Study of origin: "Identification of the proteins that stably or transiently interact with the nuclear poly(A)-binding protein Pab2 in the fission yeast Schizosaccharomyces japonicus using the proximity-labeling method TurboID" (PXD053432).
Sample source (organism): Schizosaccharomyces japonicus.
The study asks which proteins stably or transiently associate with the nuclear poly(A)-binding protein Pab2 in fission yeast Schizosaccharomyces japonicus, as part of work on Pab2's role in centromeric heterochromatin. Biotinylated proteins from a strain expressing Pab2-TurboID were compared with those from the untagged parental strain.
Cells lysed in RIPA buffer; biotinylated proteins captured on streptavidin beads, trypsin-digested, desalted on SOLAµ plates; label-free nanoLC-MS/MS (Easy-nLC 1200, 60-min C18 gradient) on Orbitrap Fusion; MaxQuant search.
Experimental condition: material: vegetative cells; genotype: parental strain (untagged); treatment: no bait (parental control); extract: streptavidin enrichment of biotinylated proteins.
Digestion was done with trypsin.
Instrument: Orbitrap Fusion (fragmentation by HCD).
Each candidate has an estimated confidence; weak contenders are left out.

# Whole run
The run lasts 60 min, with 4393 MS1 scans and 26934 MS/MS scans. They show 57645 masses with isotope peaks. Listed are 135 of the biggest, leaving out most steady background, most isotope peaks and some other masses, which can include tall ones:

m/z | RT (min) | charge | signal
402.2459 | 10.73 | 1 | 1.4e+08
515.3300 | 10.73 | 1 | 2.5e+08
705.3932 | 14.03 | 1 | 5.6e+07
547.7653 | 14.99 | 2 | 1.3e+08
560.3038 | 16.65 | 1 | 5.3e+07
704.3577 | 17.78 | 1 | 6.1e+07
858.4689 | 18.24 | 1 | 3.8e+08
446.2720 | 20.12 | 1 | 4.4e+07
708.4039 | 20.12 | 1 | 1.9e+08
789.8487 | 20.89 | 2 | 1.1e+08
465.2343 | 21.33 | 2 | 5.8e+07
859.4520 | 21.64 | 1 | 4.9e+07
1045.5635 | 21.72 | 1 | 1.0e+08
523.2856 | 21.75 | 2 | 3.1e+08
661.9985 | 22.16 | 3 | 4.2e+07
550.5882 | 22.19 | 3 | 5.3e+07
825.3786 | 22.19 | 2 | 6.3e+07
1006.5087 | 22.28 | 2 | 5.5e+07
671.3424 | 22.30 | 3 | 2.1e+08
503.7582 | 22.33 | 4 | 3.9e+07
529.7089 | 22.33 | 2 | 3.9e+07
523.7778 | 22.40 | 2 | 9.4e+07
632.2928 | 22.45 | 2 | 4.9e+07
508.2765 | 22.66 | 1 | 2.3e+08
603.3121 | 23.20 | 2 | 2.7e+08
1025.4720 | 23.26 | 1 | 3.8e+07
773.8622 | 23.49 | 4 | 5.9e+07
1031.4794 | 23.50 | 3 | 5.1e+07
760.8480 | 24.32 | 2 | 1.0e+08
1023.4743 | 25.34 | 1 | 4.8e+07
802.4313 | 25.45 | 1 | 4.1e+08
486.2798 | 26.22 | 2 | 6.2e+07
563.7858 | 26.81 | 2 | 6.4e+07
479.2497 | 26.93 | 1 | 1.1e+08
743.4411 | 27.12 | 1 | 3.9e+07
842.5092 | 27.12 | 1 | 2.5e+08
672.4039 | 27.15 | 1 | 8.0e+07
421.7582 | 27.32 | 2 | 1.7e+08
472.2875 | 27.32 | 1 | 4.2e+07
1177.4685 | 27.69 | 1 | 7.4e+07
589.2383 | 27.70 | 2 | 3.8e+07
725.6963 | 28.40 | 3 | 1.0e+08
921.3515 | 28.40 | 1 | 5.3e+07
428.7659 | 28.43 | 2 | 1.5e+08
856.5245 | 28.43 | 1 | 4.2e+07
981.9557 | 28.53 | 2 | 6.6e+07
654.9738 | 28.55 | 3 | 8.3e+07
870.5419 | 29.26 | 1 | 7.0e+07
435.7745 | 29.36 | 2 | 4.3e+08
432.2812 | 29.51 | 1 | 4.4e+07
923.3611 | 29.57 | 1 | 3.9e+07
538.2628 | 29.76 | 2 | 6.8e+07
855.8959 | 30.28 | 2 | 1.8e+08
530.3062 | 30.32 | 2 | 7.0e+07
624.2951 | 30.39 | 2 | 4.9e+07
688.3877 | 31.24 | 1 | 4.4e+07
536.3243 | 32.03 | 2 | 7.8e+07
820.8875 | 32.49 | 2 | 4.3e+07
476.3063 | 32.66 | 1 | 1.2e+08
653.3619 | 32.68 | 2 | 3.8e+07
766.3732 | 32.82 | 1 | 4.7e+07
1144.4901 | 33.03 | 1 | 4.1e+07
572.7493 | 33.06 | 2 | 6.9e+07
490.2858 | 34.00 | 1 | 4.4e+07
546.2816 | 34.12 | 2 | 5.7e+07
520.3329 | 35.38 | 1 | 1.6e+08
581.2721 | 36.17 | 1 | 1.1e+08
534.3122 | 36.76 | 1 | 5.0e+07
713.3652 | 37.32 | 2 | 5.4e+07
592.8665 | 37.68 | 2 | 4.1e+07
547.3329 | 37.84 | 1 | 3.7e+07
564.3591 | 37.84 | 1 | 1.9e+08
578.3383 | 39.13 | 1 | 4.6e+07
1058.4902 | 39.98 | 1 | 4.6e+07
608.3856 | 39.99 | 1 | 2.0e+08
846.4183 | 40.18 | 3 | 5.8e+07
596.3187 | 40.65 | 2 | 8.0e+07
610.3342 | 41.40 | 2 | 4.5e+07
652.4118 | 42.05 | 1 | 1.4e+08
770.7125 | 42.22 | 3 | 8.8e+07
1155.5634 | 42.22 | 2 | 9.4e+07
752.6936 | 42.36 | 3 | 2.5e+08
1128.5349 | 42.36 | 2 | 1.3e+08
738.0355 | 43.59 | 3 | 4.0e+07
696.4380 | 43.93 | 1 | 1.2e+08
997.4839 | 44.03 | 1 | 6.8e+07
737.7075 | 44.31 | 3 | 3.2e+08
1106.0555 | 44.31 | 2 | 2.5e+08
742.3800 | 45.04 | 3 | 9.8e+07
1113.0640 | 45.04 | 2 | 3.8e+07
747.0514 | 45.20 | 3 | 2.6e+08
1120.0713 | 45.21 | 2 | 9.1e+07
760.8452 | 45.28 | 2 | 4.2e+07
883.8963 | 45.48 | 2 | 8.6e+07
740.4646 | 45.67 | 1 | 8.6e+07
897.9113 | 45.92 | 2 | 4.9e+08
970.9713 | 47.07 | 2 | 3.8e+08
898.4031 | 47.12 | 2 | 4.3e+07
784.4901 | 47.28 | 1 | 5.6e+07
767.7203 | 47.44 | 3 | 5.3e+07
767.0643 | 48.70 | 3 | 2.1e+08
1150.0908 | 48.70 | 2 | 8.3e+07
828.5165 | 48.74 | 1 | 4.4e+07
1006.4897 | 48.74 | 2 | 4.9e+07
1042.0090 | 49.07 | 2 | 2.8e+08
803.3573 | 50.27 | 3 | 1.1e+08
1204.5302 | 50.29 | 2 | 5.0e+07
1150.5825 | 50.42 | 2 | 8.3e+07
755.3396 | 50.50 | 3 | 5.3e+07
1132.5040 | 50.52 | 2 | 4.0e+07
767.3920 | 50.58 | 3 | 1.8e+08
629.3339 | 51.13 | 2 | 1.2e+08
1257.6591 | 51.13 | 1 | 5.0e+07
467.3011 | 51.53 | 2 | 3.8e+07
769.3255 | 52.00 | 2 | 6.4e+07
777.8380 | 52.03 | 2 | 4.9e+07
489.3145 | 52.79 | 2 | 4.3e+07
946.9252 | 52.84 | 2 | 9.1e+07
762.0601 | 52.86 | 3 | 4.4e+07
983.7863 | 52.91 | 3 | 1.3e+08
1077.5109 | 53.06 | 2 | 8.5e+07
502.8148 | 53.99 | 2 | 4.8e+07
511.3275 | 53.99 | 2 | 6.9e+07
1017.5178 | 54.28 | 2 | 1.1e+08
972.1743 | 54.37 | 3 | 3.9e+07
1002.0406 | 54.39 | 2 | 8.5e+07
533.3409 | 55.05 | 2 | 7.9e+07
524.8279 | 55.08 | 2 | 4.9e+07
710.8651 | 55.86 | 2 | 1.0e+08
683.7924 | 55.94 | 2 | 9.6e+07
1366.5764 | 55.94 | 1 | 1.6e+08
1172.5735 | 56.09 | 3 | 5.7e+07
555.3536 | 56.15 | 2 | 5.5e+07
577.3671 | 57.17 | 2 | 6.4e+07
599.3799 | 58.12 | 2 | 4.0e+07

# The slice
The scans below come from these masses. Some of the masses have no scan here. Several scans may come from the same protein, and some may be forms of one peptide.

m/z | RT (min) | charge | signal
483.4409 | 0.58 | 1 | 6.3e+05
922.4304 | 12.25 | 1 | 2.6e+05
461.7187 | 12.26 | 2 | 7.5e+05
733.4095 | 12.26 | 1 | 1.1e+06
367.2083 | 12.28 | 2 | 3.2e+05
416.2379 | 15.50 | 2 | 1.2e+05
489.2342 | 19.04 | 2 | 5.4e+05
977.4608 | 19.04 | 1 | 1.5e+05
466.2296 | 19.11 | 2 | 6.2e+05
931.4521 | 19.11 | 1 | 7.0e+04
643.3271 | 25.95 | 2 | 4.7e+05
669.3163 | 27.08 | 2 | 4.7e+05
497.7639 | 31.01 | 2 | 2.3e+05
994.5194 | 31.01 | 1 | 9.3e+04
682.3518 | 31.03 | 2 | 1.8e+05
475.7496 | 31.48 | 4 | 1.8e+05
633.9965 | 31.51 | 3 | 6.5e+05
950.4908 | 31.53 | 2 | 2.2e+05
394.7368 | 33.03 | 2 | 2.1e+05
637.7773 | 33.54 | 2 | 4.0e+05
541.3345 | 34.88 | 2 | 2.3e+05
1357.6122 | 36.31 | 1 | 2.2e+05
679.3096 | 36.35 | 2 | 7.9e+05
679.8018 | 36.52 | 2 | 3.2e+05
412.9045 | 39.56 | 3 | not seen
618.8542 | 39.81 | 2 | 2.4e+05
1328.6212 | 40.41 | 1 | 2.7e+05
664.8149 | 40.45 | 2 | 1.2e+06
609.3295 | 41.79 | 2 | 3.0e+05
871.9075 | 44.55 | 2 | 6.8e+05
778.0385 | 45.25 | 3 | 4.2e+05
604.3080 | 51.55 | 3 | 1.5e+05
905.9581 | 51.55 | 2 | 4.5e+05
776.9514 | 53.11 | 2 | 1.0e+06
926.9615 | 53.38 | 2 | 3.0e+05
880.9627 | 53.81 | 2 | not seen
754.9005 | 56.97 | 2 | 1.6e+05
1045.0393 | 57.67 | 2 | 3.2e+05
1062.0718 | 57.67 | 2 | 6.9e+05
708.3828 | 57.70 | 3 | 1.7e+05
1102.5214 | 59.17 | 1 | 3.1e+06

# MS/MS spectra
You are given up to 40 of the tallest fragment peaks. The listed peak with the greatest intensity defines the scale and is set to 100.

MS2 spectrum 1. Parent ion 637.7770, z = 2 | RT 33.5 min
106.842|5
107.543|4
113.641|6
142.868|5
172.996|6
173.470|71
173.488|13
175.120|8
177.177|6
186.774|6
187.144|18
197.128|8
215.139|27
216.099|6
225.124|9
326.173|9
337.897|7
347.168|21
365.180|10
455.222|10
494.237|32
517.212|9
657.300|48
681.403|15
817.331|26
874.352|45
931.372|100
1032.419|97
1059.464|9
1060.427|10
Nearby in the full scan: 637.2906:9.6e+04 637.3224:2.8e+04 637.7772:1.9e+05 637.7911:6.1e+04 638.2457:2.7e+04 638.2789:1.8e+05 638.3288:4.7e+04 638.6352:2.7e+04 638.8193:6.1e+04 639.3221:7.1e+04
Top candidate: ELTGGC[Carbamidomethyl]YFGDR
Probability correct: 99%
Alternative assignments: none in contention
From: 3-isopropylmalate dehydrogenase (leu1, B6K4K0)
Interpreted peaks:
  931.372 y8
  1032.419 y9
  657.300 y5
  874.352 y7
  494.237 y4
  215.139 a2
  817.331 y6
  347.168 y3
  326.173 b3-H2O
  225.124 b2-H2O
  175.120 y1
  216.099 int(TGG)

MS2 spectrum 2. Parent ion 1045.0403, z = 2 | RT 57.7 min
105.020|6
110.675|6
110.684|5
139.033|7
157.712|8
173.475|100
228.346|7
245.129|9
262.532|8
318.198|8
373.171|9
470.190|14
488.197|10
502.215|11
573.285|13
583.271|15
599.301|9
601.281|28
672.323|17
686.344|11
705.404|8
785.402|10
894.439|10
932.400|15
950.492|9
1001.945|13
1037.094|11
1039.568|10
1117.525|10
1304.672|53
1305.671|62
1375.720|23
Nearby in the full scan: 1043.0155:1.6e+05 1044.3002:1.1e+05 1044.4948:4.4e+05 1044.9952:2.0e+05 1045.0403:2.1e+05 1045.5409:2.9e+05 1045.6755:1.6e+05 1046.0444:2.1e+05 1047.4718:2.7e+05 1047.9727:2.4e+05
Top candidate: EVSDGIIAPGYDEDALAILK
Probability correct: 60%
Alternative assignments: none in contention
From: IMPcyclohydrolase/phosphoribosylaminoimidazoleca rboxamideformyltransferase (ade10, B6K7H0), if the peptide is right
Interpreted peaks:
  1305.671 y12 iso1
  1304.672 y12
  601.281 b6
  1375.720 y13
  583.271 b6-H2O
  470.190 b5-H2O
  573.285 a6
  785.402 b8
  488.197 b5
  373.171 int(SDGI)

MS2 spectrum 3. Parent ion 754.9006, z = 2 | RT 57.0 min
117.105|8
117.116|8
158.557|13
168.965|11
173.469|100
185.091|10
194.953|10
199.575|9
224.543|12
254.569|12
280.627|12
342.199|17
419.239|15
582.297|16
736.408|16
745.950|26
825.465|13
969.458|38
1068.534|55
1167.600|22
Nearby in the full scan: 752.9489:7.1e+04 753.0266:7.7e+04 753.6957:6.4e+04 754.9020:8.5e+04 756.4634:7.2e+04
Top candidate: IDIVVC[Carbamidomethyl]NLYPFR
Probability correct: 90%
Alternative assignments: none in contention
From: IMPcyclohydrolase/phosphoribosylaminoimidazoleca rboxamideformyltransferase (ade10, B6K7H0)
Interpreted peaks:
  1068.534 y8
  969.458 y7
  1167.600 y9
  342.199 b3
  582.297 y4
  419.239 y3

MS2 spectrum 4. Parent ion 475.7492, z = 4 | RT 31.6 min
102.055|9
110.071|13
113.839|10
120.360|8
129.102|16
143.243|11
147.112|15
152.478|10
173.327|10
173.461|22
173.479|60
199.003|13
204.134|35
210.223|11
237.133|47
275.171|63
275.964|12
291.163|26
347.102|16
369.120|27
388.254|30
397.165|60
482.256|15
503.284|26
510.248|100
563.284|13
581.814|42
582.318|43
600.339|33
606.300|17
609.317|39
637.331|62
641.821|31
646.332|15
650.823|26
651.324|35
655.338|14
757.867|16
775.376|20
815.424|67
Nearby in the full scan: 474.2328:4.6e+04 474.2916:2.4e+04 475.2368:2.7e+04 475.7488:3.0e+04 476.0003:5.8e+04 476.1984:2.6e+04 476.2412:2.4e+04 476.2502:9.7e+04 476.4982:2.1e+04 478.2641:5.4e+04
Top candidate: VHC[Carbamidomethyl]LVEPIHGSAPDIAGK
Probability correct: 99%
Alternative assignments: none in contention
From: 3-isopropylmalate dehydrogenase (leu1, B6K4K0)
Interpreted peaks:
  510.248 b4
  815.424 y9
  275.171 y3
  637.331 y13-H2O++
  397.165 b3
  237.133 b2
  582.318 y6-H2O
  581.814 y12++
  609.317 b5
  204.134 y2
  651.324 b12++ iso1
  600.339 y6
  641.821 b12-H2O++
  388.254 y4
  503.284 y5
  650.823 b12++
  606.300 b11-H2O++
  129.102 y1-H2O
  147.112 y1
  482.256 a4
  646.332 y13++
  110.071 imm(H)
  102.055 imm(E)

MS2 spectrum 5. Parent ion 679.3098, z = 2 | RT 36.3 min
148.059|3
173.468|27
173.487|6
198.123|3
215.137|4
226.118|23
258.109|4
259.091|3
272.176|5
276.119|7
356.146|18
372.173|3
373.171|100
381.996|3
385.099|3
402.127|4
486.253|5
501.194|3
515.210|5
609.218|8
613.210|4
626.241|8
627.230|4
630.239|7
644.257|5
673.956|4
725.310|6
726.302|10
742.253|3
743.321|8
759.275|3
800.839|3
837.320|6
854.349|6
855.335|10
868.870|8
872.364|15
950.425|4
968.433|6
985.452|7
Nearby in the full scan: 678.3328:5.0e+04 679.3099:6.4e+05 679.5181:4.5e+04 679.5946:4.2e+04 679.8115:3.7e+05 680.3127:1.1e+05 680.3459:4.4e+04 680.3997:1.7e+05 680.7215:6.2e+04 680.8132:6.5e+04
Top candidate: EIDNGDVEIPQE
Probability correct: 99%
Alternative assignments: none in contention
From: 60S ribosomal protein/L12A (rpl12a, B6JZ04)
Interpreted peaks:
  373.171 y3
  226.118 int(PQ)
  356.146 y3-NH3
  872.364 b8
  855.335 b8-NH3
  726.302 b7-NH3
  626.241 b6-H2O
  743.321 b7
  276.119 y2
  985.452 b9
  725.310 b7-H2O
  968.433 b9-NH3
  854.349 b8-H2O
  644.257 b6
  486.253 y4
  627.230 b6-NH3
  258.109 y2-H2O
  402.127 int(DNGD)
  215.137 a2
  259.091 y2-NH3
  198.123 int(PQ-CO)
  148.059 y1

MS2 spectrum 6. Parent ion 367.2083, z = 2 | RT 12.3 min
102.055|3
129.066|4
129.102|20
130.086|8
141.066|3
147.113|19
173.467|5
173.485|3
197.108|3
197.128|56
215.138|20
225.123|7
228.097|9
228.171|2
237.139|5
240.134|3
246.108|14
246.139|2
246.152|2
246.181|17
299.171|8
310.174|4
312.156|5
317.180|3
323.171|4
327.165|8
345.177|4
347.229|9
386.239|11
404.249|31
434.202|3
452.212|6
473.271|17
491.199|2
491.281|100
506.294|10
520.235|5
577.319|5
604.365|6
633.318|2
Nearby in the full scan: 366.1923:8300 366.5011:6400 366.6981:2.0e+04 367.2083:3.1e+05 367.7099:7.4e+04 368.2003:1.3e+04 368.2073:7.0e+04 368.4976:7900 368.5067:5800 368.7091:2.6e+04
Top candidate: ELSGTVK
Probability correct: 99%
Alternative assignments: none in contention
From: 60S ribosomal protein/L12A (rpl12a, B6JZ04)
Interpreted peaks:
  491.281 y5
  404.249 y4
  129.102 y1-H2O
  215.138 a2
  147.113 y1
  246.181 y2
  473.271 y5-H2O
  246.108 int(SGT)
  386.239 y4-H2O
  347.229 y3
  228.097 int(SGT-H2O)
  130.086 y1-NH3
  225.123 b2-H2O
  604.365 y6
  237.139 y5-H2O++
  312.156 b3-H2O
  345.177 int(SGTV)
  102.055 a1
  228.171 y2-H2O

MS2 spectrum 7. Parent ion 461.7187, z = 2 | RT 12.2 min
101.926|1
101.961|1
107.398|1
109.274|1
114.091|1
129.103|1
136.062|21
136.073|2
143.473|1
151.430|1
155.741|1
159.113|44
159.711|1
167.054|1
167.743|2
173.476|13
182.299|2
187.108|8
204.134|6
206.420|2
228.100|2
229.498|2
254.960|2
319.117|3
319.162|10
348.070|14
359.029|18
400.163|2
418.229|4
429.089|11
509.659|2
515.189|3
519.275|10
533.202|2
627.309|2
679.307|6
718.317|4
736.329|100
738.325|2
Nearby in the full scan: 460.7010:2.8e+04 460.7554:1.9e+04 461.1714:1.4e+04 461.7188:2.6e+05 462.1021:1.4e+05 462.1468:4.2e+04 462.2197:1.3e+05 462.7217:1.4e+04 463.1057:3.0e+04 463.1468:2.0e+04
Top candidate: SVGC[Carbamidomethyl]TVDGK
Probability correct: 99%
Alternative assignments: none in contention
From: 60S ribosomal protein/L12A (rpl12a, B6JZ04)
Interpreted peaks:
  736.329 y7
  159.113 a2
  519.275 y5
  319.162 y3
  187.108 b2
  679.307 y6
  204.134 y2
  718.317 y7-H2O
  418.229 y4
  129.103 y1-H2O

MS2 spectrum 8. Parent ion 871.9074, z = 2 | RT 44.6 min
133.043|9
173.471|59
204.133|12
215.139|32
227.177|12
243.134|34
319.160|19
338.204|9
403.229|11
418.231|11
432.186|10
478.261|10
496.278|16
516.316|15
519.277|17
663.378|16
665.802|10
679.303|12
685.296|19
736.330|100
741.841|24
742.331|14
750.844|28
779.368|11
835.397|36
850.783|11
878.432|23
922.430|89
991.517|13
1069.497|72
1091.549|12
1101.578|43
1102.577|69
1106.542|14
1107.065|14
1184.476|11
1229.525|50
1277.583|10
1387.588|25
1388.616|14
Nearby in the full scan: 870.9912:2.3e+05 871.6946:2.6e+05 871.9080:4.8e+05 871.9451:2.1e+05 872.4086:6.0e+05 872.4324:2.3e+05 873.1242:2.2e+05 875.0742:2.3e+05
Relative to scan 7, this peptide measures about 820.38 Da heavier. Shared peaks include that scan's y2, y3, y4, y5, y6 and y7.
Top candidate: EILGTC[Carbamidomethyl]FSVGC[Carbamidomethyl]TVDGK
Probability correct: 99%
Alternative assignments: none in contention
From: 60S ribosomal protein/L12A (rpl12a, B6JZ04)
Interpreted peaks:
  736.330 y7
  922.430 y9
  1069.497 y10
  1229.525 y11
  835.397 y8
  243.134 b2
  215.139 a2
  750.844 y14++
  1387.588 y13
  741.841 y14-H2O++
  685.296 y13-H2O++
  319.160 y3
  519.277 y5
  496.278 b5-H2O
  742.331 y14-NH3++
  679.303 y6
  227.177 int(IL)
  204.133 y2
  418.231 y4
  665.802 y12++
  133.043 imm(C(cam))
  338.204 b3-H2O

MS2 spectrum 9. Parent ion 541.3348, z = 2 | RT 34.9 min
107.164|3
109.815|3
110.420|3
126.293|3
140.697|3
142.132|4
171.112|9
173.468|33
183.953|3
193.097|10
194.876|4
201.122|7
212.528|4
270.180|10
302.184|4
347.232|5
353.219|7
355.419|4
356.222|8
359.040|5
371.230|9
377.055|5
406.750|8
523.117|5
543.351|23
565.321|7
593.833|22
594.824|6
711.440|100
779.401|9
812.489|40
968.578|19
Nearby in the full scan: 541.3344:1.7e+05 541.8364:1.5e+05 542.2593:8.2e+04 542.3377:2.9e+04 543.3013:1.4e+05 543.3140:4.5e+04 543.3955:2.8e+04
Top candidate: LGVTPAPVSLK
Probability correct: 99%
Alternative assignments: none in contention
From: ribose-phosphate diphosphokinase (SJAG_04970, B6K890)
Interpreted peaks:
  711.440 y7
  812.489 y8
  543.351 y5
  968.578 y10
  270.180 b3
  371.230 b4
  171.112 b2
  406.750 y8++
  356.222 y7++
  353.219 b4-H2O
  201.122 int(VT)
  347.232 y3

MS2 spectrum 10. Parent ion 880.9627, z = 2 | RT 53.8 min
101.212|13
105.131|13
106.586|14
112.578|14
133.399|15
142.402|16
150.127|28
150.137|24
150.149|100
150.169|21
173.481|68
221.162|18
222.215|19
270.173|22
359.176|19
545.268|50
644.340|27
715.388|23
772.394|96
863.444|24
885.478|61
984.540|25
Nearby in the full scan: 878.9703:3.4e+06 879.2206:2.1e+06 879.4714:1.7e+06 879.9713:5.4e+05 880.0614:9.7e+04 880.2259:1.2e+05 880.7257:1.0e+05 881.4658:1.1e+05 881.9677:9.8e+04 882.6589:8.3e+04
Top candidate: SNAIDLYVLGAVPESGR
Probability correct: 90%
Alternative assignments: none in contention
From: IMPcyclohydrolase/phosphoribosylaminoimidazoleca rboxamideformyltransferase (ade10, B6K7H0)
Interpreted peaks:
  772.394 y8
  885.478 y9
  545.268 y5
  644.340 y6
  984.540 y10

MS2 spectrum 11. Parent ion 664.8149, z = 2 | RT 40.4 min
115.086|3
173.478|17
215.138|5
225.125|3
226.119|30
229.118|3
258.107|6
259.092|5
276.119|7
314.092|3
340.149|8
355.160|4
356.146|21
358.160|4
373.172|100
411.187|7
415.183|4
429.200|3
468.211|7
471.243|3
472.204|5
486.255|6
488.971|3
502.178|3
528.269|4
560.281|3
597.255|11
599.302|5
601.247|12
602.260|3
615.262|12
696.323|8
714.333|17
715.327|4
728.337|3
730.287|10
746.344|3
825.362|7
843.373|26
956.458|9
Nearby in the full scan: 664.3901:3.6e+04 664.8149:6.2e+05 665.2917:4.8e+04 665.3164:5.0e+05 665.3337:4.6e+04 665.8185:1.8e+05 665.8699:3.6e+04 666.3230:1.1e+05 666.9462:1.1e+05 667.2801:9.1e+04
Top candidate: EIDAGEVEIPQE
Probability correct: 99%
Alternative assignments: none in contention
From: a variant or close relative of 60S ribosomal protein/L12A (rpl12a, B6JZ04)
Interpreted peaks:
  373.172 y3
  226.119 int(PQ)
  843.373 b8
  356.146 y3-NH3
  714.333 b7
  615.262 b6
  597.255 b6-H2O
  956.458 b9
  340.149 b3-H2O
  696.323 b7-H2O
  468.211 b5-H2O
  276.119 y2
  825.362 b8-H2O
  411.187 b4-H2O
  486.255 y4
  258.107 y2-H2O
  259.092 y2-NH3
  215.138 a2
  358.160 b3
  355.160 y3-H2O
  415.183 int(GEVE)
  429.200 b4
  471.243 int(EVEI)
  229.118 int(ID)
  225.125 b2-H2O

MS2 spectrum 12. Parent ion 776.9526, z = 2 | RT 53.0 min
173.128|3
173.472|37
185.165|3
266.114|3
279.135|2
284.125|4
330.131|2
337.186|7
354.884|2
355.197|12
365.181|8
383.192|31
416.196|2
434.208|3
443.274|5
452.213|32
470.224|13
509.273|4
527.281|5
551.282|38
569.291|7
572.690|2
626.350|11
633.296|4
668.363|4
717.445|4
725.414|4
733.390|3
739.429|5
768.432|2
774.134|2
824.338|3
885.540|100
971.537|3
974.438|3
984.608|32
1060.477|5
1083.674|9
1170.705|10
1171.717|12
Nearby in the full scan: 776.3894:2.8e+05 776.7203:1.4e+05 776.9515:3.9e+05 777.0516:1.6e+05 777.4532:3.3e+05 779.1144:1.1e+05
Top candidate: [Gln->pyro-Glu]-QATVSVVPAASSLVIK
Probability correct: 90%
Alternative assignments: none in contention
From: 60S ribosomal protein/L12A (rpl12a, B6JZ04)
Interpreted peaks:
  885.540 y9
  551.282 b6-H2O
  452.213 b5-H2O
  984.608 y10
  383.192 b4
  470.224 b5
  1171.717 y12 iso1
  355.197 a4
  1170.705 y12
  1083.674 y11
  365.181 b4-H2O
  569.291 b6
  443.274 y9++
  527.281 int(PAASSL)
  717.445 y7
  284.125 b3
  668.363 b7
  266.114 b3-H2O
  768.432 parent-NH3++

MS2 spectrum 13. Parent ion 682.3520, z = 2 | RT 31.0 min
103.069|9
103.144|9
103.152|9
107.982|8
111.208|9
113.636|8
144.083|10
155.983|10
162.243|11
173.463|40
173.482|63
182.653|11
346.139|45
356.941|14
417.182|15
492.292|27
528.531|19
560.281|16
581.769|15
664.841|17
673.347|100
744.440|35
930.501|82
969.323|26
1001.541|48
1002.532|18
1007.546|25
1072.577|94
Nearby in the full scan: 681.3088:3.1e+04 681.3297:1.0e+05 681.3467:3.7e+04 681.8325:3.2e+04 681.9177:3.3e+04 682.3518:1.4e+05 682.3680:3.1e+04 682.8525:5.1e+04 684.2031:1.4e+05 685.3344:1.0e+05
Top candidate: QYAAGENQLTLR
Probability correct: 90%
Alternative assignments: none in contention
From: IMPcyclohydrolase/phosphoribosylaminoimidazoleca rboxamideformyltransferase (ade10, B6K7H0)
Interpreted peaks:
  673.347 parent-H2O++
  1072.577 y10
  930.501 y8
  1001.541 y9
  346.139 b3-NH3
  744.440 y6
  417.182 b4-NH3

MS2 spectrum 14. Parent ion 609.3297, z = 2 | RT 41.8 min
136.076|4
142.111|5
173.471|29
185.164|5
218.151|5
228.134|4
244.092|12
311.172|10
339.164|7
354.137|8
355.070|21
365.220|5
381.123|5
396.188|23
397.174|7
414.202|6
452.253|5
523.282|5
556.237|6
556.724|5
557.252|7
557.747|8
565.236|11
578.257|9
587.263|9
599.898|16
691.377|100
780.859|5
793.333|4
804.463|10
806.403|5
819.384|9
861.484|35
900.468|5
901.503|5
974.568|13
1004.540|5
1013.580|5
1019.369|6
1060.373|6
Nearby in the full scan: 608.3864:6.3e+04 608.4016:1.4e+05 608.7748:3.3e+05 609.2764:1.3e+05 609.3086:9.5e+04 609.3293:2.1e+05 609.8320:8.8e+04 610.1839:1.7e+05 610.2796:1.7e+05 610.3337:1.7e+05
Top candidate: ENLGLPAAASFK
Probability correct: 99%
Alternative assignments: none in contention
From: IMPcyclohydrolase/phosphoribosylaminoimidazoleca rboxamideformyltransferase (ade10, B6K7H0)
Interpreted peaks:
  691.377 y7
  861.484 y9
  396.188 b4-H2O
  974.568 y10
  244.092 b2
  804.463 y8
  311.172 int(PAAA)
  397.174 b4-NH3
  339.164 b3-H2O
  414.202 b4
  523.282 y5
  452.253 y4
  228.134 int(NL)

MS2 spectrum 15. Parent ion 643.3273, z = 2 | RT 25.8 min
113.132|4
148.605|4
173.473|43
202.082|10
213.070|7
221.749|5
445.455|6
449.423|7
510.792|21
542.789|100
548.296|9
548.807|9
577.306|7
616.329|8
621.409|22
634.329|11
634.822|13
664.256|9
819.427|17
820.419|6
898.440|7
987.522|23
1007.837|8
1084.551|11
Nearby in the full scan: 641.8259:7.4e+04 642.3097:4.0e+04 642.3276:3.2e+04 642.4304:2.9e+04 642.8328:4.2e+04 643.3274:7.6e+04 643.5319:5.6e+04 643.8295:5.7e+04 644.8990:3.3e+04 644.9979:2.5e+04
Top candidate: SNPPAPVTM[Oxidation]LDK
Probability correct: 70%
Alternative assignments: none in contention
From: 3-isopropylmalate dehydrogenase (leu1, B6K4K0), if the peptide is right
Interpreted peaks:
  542.789 y10++
  987.522 y9
  510.792 y10-CH4SO++
  819.427 y7
  634.329 parent-H2O++
  202.082 b2

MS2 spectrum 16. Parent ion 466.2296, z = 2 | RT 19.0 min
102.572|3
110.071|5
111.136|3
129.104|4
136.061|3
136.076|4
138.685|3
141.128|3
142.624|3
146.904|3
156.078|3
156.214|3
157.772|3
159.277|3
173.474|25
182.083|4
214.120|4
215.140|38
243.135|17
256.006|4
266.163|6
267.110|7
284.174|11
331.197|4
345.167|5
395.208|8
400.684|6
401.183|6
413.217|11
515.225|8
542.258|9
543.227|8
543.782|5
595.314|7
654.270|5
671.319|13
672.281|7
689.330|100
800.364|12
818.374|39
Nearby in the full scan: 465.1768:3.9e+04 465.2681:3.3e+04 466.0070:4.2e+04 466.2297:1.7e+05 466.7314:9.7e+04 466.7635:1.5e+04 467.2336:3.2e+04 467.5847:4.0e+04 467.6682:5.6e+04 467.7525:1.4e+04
Top candidate: LEFEEHK
Probability correct: 99%
Alternative assignments: none in contention
From: 3-isopropylmalate dehydrogenase (leu1, B6K4K0)
Interpreted peaks:
  689.330 y5
  818.374 y6
  215.140 a2
  243.135 b2
  671.319 y5-H2O
  800.364 y6-H2O
  284.174 y2
  413.217 y3
  542.258 y4
  395.208 y3-H2O
  543.227 int(FEEH)
  267.110 int(EH)
  266.163 y2-H2O
  400.684 y6-H2O++
  110.071 imm(H)
  345.167 y5++
  129.104 y1-H2O

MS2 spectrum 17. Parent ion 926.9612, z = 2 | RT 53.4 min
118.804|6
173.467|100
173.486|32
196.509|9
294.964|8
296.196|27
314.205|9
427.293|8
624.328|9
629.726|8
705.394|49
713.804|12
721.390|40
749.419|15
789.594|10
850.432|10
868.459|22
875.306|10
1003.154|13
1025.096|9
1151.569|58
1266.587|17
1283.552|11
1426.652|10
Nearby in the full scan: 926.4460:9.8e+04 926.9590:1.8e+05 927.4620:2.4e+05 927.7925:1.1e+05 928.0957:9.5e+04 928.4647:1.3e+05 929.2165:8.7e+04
Top candidate: VTILC[Carbamidomethyl]DPADYPSFLNK
Probability correct: 90%
Alternative assignments: none in contention
From: IMPcyclohydrolase/phosphoribosylaminoimidazoleca rboxamideformyltransferase (ade10, B6K7H0)
Interpreted peaks:
  1151.569 y10
  705.394 y6
  296.196 b3-H2O
  868.459 y7
  1266.587 y11
  1426.652 y12
  850.432 y7-H2O
  314.205 b3
  427.293 b4

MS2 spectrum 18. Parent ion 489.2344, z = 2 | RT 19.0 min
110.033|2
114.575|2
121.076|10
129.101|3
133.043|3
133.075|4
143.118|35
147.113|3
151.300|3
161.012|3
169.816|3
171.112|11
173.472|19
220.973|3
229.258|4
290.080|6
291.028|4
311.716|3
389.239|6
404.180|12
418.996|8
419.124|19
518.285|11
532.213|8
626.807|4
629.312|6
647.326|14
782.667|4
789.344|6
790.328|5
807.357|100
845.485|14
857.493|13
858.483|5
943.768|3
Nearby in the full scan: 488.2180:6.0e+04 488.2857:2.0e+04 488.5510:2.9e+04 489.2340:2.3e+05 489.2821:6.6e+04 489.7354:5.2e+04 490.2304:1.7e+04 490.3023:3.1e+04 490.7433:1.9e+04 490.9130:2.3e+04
Top candidate: AVC[Carbamidomethyl]EELEK
Probability correct: 99%
Alternative assignments: none in contention
From: 3-isopropylmalate dehydrogenase (leu1, B6K4K0)
Interpreted peaks:
  807.357 y6
  143.118 a2
  419.124 int(C[Carbamidomethyl]EE)
  647.326 y5
  404.180 y6++
  171.112 b2
  518.285 y4
  389.239 y3
  290.080 int(C[Carbamidomethyl]E)
  629.312 y5-H2O
  789.344 y6-H2O
  790.328 y6-NH3
  133.043 imm(C(cam))
  147.113 y1
  129.101 y1-H2O

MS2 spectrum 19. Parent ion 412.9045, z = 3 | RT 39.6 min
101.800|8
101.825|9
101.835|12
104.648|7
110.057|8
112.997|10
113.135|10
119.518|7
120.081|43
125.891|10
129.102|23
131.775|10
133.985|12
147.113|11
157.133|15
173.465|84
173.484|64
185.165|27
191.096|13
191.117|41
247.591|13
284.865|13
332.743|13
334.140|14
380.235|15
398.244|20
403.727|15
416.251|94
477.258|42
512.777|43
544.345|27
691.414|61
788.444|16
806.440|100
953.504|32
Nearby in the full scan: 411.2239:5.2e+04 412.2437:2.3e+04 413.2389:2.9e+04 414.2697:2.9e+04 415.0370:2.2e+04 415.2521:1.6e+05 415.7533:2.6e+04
Top candidate: VLAFDFKPTAK
Probability correct: 99%
Alternative assignments: none in contention
From: IMPcyclohydrolase/phosphoribosylaminoimidazoleca rboxamideformyltransferase (ade10, B6K7H0)
Interpreted peaks:
  806.440 y7
  416.251 y4
  691.414 y6
  120.081 imm(F)
  512.777 y9++
  477.258 y8++
  953.504 y8
  185.165 a2
  544.345 y5
  129.102 y1-H2O
  398.244 y4-H2O
  403.727 y7++
  334.140 int(AFD)
  147.113 y1

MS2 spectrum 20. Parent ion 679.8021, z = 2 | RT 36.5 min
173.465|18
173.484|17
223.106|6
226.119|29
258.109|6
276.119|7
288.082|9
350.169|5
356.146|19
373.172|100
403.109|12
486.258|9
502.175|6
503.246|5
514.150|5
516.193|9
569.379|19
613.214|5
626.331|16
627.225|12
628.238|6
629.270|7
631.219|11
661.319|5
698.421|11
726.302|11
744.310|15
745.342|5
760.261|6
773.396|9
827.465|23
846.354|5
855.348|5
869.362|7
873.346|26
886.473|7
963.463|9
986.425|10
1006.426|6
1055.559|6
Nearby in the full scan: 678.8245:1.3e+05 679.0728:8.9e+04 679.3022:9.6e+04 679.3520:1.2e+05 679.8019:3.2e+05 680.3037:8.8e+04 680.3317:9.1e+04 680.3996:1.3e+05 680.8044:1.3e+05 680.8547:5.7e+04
Compared with scan 5, the neutral mass is about 0.98 Da heavier. Shared peaks include that scan's y2, y3 and y4. Moved by the same mass: scan 5's b7 to 744.310, b8 to 873.346, b9 to 986.425.
Top candidate: EIDN[Deamidated]GDVEIPQE
Probability correct: 75%
Alternative assignments: none in contention
From: 60S ribosomal protein/L12A (rpl12a, B6JZ04), if the peptide is right
Interpreted peaks:
  373.172 y3
  226.119 int(PQ)
  873.346 b8
  356.146 y3-NH3
  744.310 b7
  627.225 b6-H2O
  403.109 int(DN[Deamidated]GD)
  726.302 b7-H2O
  986.425 b9
  486.258 y4
  288.082 int(DN[Deamidated]G)
  276.119 y2
  258.109 y2-H2O
  855.348 b8-H2O

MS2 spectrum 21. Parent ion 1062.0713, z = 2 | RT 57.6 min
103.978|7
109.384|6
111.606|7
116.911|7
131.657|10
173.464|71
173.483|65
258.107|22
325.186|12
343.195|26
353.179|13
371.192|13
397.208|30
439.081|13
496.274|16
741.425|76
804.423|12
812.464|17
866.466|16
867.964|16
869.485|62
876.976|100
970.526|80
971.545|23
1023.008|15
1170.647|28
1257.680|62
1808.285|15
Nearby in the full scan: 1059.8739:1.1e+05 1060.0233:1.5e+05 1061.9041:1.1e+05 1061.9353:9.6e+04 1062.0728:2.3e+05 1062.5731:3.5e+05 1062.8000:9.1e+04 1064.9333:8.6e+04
Top candidate: EAGIPIADVSSITGAPEILGGR
Probability correct: 90%
Alternative assignments: none in contention
From: IMPcyclohydrolase/phosphoribosylaminoimidazoleca rboxamideformyltransferase (ade10, B6K7H0)
Interpreted peaks:
  876.976 y18++
  970.526 y10
  741.425 y7
  1257.680 y13
  869.485 y9
  397.208 int(PIAD)
  1170.647 y12
  343.195 a4
  258.107 b3
  812.464 y8
  867.964 y18-H2O++
  866.466 b9
  496.274 int(PIADV)
  353.179 b4-H2O
  371.192 b4

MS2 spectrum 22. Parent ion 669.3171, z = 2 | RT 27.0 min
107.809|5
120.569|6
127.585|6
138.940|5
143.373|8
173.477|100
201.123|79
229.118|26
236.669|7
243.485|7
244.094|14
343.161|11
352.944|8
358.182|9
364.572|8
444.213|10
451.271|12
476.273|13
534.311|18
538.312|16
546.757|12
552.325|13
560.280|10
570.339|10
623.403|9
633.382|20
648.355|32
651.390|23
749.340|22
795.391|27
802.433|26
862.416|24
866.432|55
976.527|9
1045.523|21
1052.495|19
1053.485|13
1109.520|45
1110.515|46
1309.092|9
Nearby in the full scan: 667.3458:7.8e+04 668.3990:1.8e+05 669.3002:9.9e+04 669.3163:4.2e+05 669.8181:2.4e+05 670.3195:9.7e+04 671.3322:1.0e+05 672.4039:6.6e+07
Top candidate: DLGGEAM[Oxidation]TADITK
Probability correct: 99%
Alternative assignments: none in contention
From: 3-isopropylmalate dehydrogenase (leu1, B6K4K0)
Interpreted peaks:
  201.123 a2
  866.432 y8
  1110.515 y11 iso1
  1109.520 y11
  648.355 y6
  795.391 y7
  802.433 y8-CH4SO
  229.118 b2
  1045.523 y11-CH4SO
  1052.495 y10
  244.094 int(GGE)
  476.273 y4
  546.757 y11-NH3++
  343.161 b4

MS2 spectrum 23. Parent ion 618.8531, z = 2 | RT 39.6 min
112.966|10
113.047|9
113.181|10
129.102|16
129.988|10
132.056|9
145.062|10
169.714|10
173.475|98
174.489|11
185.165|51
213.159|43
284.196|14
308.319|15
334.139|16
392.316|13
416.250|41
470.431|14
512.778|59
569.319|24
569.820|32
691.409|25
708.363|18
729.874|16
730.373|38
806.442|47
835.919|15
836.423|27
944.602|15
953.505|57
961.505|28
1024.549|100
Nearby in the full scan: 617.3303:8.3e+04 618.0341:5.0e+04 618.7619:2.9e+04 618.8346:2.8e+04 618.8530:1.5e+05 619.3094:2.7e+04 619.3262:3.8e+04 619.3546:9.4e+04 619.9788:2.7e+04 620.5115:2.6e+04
The same neutral mass as scan 19, at another charge and at about the same time. Recurring here: that scan's y4, y6, y7, y8 and y9++.
Top candidate: VLAFDFKPTAK
Probability correct: 99%
Alternative assignments: none in contention
From: IMPcyclohydrolase/phosphoribosylaminoimidazoleca rboxamideformyltransferase (ade10, B6K7H0)
Interpreted peaks:
  1024.549 y9
  512.778 y9++
  953.505 y8
  185.165 a2
  806.442 y7
  213.159 b2
  416.250 y4
  569.820 y10++ iso1
  691.409 y6
  569.319 y10++
  129.102 y1-H2O
  334.139 int(AFD)
  284.196 b3

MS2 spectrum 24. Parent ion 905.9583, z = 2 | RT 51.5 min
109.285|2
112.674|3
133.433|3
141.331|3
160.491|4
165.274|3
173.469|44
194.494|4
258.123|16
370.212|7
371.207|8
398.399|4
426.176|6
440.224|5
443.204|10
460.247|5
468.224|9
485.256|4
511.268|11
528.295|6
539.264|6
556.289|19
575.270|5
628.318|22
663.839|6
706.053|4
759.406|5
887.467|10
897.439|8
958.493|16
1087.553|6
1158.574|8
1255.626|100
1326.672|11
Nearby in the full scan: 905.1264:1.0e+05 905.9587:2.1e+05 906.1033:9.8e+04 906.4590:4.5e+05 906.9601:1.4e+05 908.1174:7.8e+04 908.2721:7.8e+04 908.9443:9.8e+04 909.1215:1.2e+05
Top candidate: WALNAPAEAQAIDDAVR
Probability correct: 99%
Alternative assignments: none in contention
From: 3-isopropylmalate dehydrogenase (leu1, B6K4K0)
Interpreted peaks:
  1255.626 y12
  628.318 y12++
  556.289 b5
  958.493 y9
  258.123 b2
  1326.672 y13
  887.467 y8
  468.224 b4-NH3
  897.439 parent-NH3++
  1158.574 y11
  371.207 b3
  370.212 int(ALNA)
  528.295 a5
  1087.553 y10
  539.264 b5-NH3
  663.839 y13++
  575.270 y5
  759.406 y7
  460.247 y4
  485.256 b4

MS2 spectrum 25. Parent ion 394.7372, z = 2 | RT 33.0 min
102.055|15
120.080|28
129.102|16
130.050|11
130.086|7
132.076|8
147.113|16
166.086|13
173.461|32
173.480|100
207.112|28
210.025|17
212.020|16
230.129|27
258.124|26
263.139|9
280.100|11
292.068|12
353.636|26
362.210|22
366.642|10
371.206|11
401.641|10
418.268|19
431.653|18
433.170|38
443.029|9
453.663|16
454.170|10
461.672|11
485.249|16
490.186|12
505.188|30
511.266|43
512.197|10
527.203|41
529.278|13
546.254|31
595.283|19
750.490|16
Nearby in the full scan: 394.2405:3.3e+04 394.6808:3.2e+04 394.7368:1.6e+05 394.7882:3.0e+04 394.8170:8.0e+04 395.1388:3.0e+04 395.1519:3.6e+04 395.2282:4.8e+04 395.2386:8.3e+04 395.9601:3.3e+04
Top candidate: AWLSALK
Probability correct: 30%
Alternative assignments: none in contention
From: Transcription factor BYE1 (bye1, B6JYP2), if the peptide is right
Interpreted peaks:
  511.266 b5-H2O
  230.129 a2
  258.124 b2
  418.268 y4
  147.113 y1
  129.102 y1-H2O
  529.278 b5
  371.206 b3
  130.086 y1-NH3

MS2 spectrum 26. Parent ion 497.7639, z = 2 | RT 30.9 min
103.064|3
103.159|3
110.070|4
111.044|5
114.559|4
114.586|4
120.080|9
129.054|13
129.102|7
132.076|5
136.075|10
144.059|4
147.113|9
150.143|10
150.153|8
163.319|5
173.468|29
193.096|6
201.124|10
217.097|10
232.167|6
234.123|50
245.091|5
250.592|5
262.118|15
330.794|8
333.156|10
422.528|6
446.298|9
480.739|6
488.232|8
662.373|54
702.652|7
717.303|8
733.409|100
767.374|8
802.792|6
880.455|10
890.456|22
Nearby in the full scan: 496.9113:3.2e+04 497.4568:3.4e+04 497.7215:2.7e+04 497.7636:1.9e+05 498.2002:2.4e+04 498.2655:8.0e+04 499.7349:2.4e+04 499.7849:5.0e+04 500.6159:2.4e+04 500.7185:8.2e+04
Top candidate: NFASESLVK
Probability correct: 95%
Alternative assignments: none in contention
From: 3-isopropylmalate dehydrogenase (leu1, B6K4K0)
Interpreted peaks:
  733.409 y7
  662.373 y6
  234.123 a2
  262.118 b2
  333.156 b3
  201.124 int(SL)
  120.080 imm(F)
  147.113 y1
  446.298 y4
  129.102 y1-H2O
  245.091 b2-NH3

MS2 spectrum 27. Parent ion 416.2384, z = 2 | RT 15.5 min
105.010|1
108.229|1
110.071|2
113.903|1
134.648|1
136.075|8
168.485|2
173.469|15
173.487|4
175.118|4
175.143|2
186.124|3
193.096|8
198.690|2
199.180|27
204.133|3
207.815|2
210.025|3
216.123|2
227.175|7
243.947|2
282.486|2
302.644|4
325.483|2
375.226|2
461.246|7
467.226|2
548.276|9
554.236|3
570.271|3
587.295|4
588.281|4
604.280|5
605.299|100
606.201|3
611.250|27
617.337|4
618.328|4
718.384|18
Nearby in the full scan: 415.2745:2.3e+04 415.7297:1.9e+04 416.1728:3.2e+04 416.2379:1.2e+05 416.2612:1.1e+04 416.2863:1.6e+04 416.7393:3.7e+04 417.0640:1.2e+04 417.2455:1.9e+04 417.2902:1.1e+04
Top candidate: LLGSGGTAR
Probability correct: 95%
Alternative assignments: none in contention
From: IMPcyclohydrolase/phosphoribosylaminoimidazoleca rboxamideformyltransferase (ade10, B6K7H0)
Interpreted peaks:
  605.299 y7
  199.180 a2
  718.384 y8
  548.276 y6
  227.175 b2
  461.246 y5
  175.118 y1

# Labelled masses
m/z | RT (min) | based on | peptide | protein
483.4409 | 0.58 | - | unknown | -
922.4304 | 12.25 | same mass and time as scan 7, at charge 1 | SVGC[Carbamidomethyl]TVDGK | rpl12a
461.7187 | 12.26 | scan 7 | SVGC[Carbamidomethyl]TVDGK | rpl12a
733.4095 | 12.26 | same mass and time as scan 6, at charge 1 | ELSGTVK | rpl12a
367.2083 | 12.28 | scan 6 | ELSGTVK | rpl12a
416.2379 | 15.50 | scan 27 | LLGSGGTAR | ade10
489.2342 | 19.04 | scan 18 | AVC[Carbamidomethyl]EELEK | leu1
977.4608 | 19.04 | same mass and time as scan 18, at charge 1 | AVC[Carbamidomethyl]EELEK | leu1
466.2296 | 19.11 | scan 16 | LEFEEHK | leu1
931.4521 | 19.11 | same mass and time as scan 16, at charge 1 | LEFEEHK | leu1
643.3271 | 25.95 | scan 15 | SNPPAPVTM[Oxidation]LDK (uncertain) | leu1, if the peptide is right
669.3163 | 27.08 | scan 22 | DLGGEAM[Oxidation]TADITK | leu1
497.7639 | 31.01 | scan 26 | NFASESLVK | leu1
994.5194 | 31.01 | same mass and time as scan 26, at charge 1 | NFASESLVK | leu1
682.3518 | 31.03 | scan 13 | QYAAGENQLTLR | ade10
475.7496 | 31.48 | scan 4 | VHC[Carbamidomethyl]LVEPIHGSAPDIAGK | leu1
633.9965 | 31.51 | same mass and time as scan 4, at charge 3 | VHC[Carbamidomethyl]LVEPIHGSAPDIAGK | leu1
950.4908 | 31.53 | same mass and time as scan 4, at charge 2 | VHC[Carbamidomethyl]LVEPIHGSAPDIAGK | leu1
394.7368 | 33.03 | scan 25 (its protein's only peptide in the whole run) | AWLSALK (only a guess) | bye1, if the peptide is right (rests on one peptide)
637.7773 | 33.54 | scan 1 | ELTGGC[Carbamidomethyl]YFGDR | leu1
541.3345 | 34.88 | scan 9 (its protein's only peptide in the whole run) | LGVTPAPVSLK | ribose-phosphate diphosphokinase (B6K890) (rests on one peptide)
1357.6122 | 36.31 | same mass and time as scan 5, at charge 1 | EIDNGDVEIPQE | rpl12a
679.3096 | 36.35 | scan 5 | EIDNGDVEIPQE | rpl12a
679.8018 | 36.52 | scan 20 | EIDN[Deamidated]GDVEIPQE (uncertain) | rpl12a, if the peptide is right
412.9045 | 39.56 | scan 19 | VLAFDFKPTAK | ade10
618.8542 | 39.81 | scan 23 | VLAFDFKPTAK | ade10
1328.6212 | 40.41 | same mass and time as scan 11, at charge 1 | EIDAGEVEIPQE | a variant or close relative of rpl12a
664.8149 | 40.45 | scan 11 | EIDAGEVEIPQE | a variant or close relative of rpl12a
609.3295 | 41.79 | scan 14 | ENLGLPAAASFK | ade10
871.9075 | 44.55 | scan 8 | EILGTC[Carbamidomethyl]FSVGC[Carbamidomethyl]TVDGK | rpl12a
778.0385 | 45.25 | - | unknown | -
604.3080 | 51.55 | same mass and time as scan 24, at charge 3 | WALNAPAEAQAIDDAVR | leu1
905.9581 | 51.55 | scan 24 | WALNAPAEAQAIDDAVR | leu1
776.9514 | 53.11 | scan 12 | [Gln->pyro-Glu]-QATVSVVPAASSLVIK | rpl12a
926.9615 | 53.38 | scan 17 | VTILC[Carbamidomethyl]DPADYPSFLNK | ade10
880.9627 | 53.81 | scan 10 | SNAIDLYVLGAVPESGR | ade10
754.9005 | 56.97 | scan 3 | IDIVVC[Carbamidomethyl]NLYPFR | ade10
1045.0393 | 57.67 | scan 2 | EVSDGIIAPGYDEDALAILK (uncertain) | ade10, if the peptide is right
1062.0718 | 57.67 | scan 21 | EAGIPIADVSSITGAPEILGGR | ade10
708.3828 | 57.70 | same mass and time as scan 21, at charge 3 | EAGIPIADVSSITGAPEILGGR | ade10
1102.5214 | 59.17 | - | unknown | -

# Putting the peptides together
- Scans 1, 4, 16, 18, 22, 24 and 26: 7 peptides of 3-isopropylmalate dehydrogenase (leu1, B6K4K0). These scans cover residues 39-45, 110-118, 137-147, 282-299, 317-333 and 350-370 of its 372 residues. Scan 15 may belong here too.
- Scans 3, 10, 13, 14, 17, 19, 21, 23 and 27: 8 peptides of IMPcyclohydrolase/phosphoribosylaminoimidazoleca rboxamideformyltransferase (ade10, B6K7H0). These scans cover residues 27-35, 39-60, 92-103, 138-153, 189-200, 248-259, 465-475 and 480-496 of its 585 residues. Scan 2 may belong here too.
- Scans 5, 6, 7, 8, 11 and 12: 6 peptides of 60S ribosomal protein/L12A (rpl12a, B6JZ04) or of its close relatives. Scan 20 may belong here too.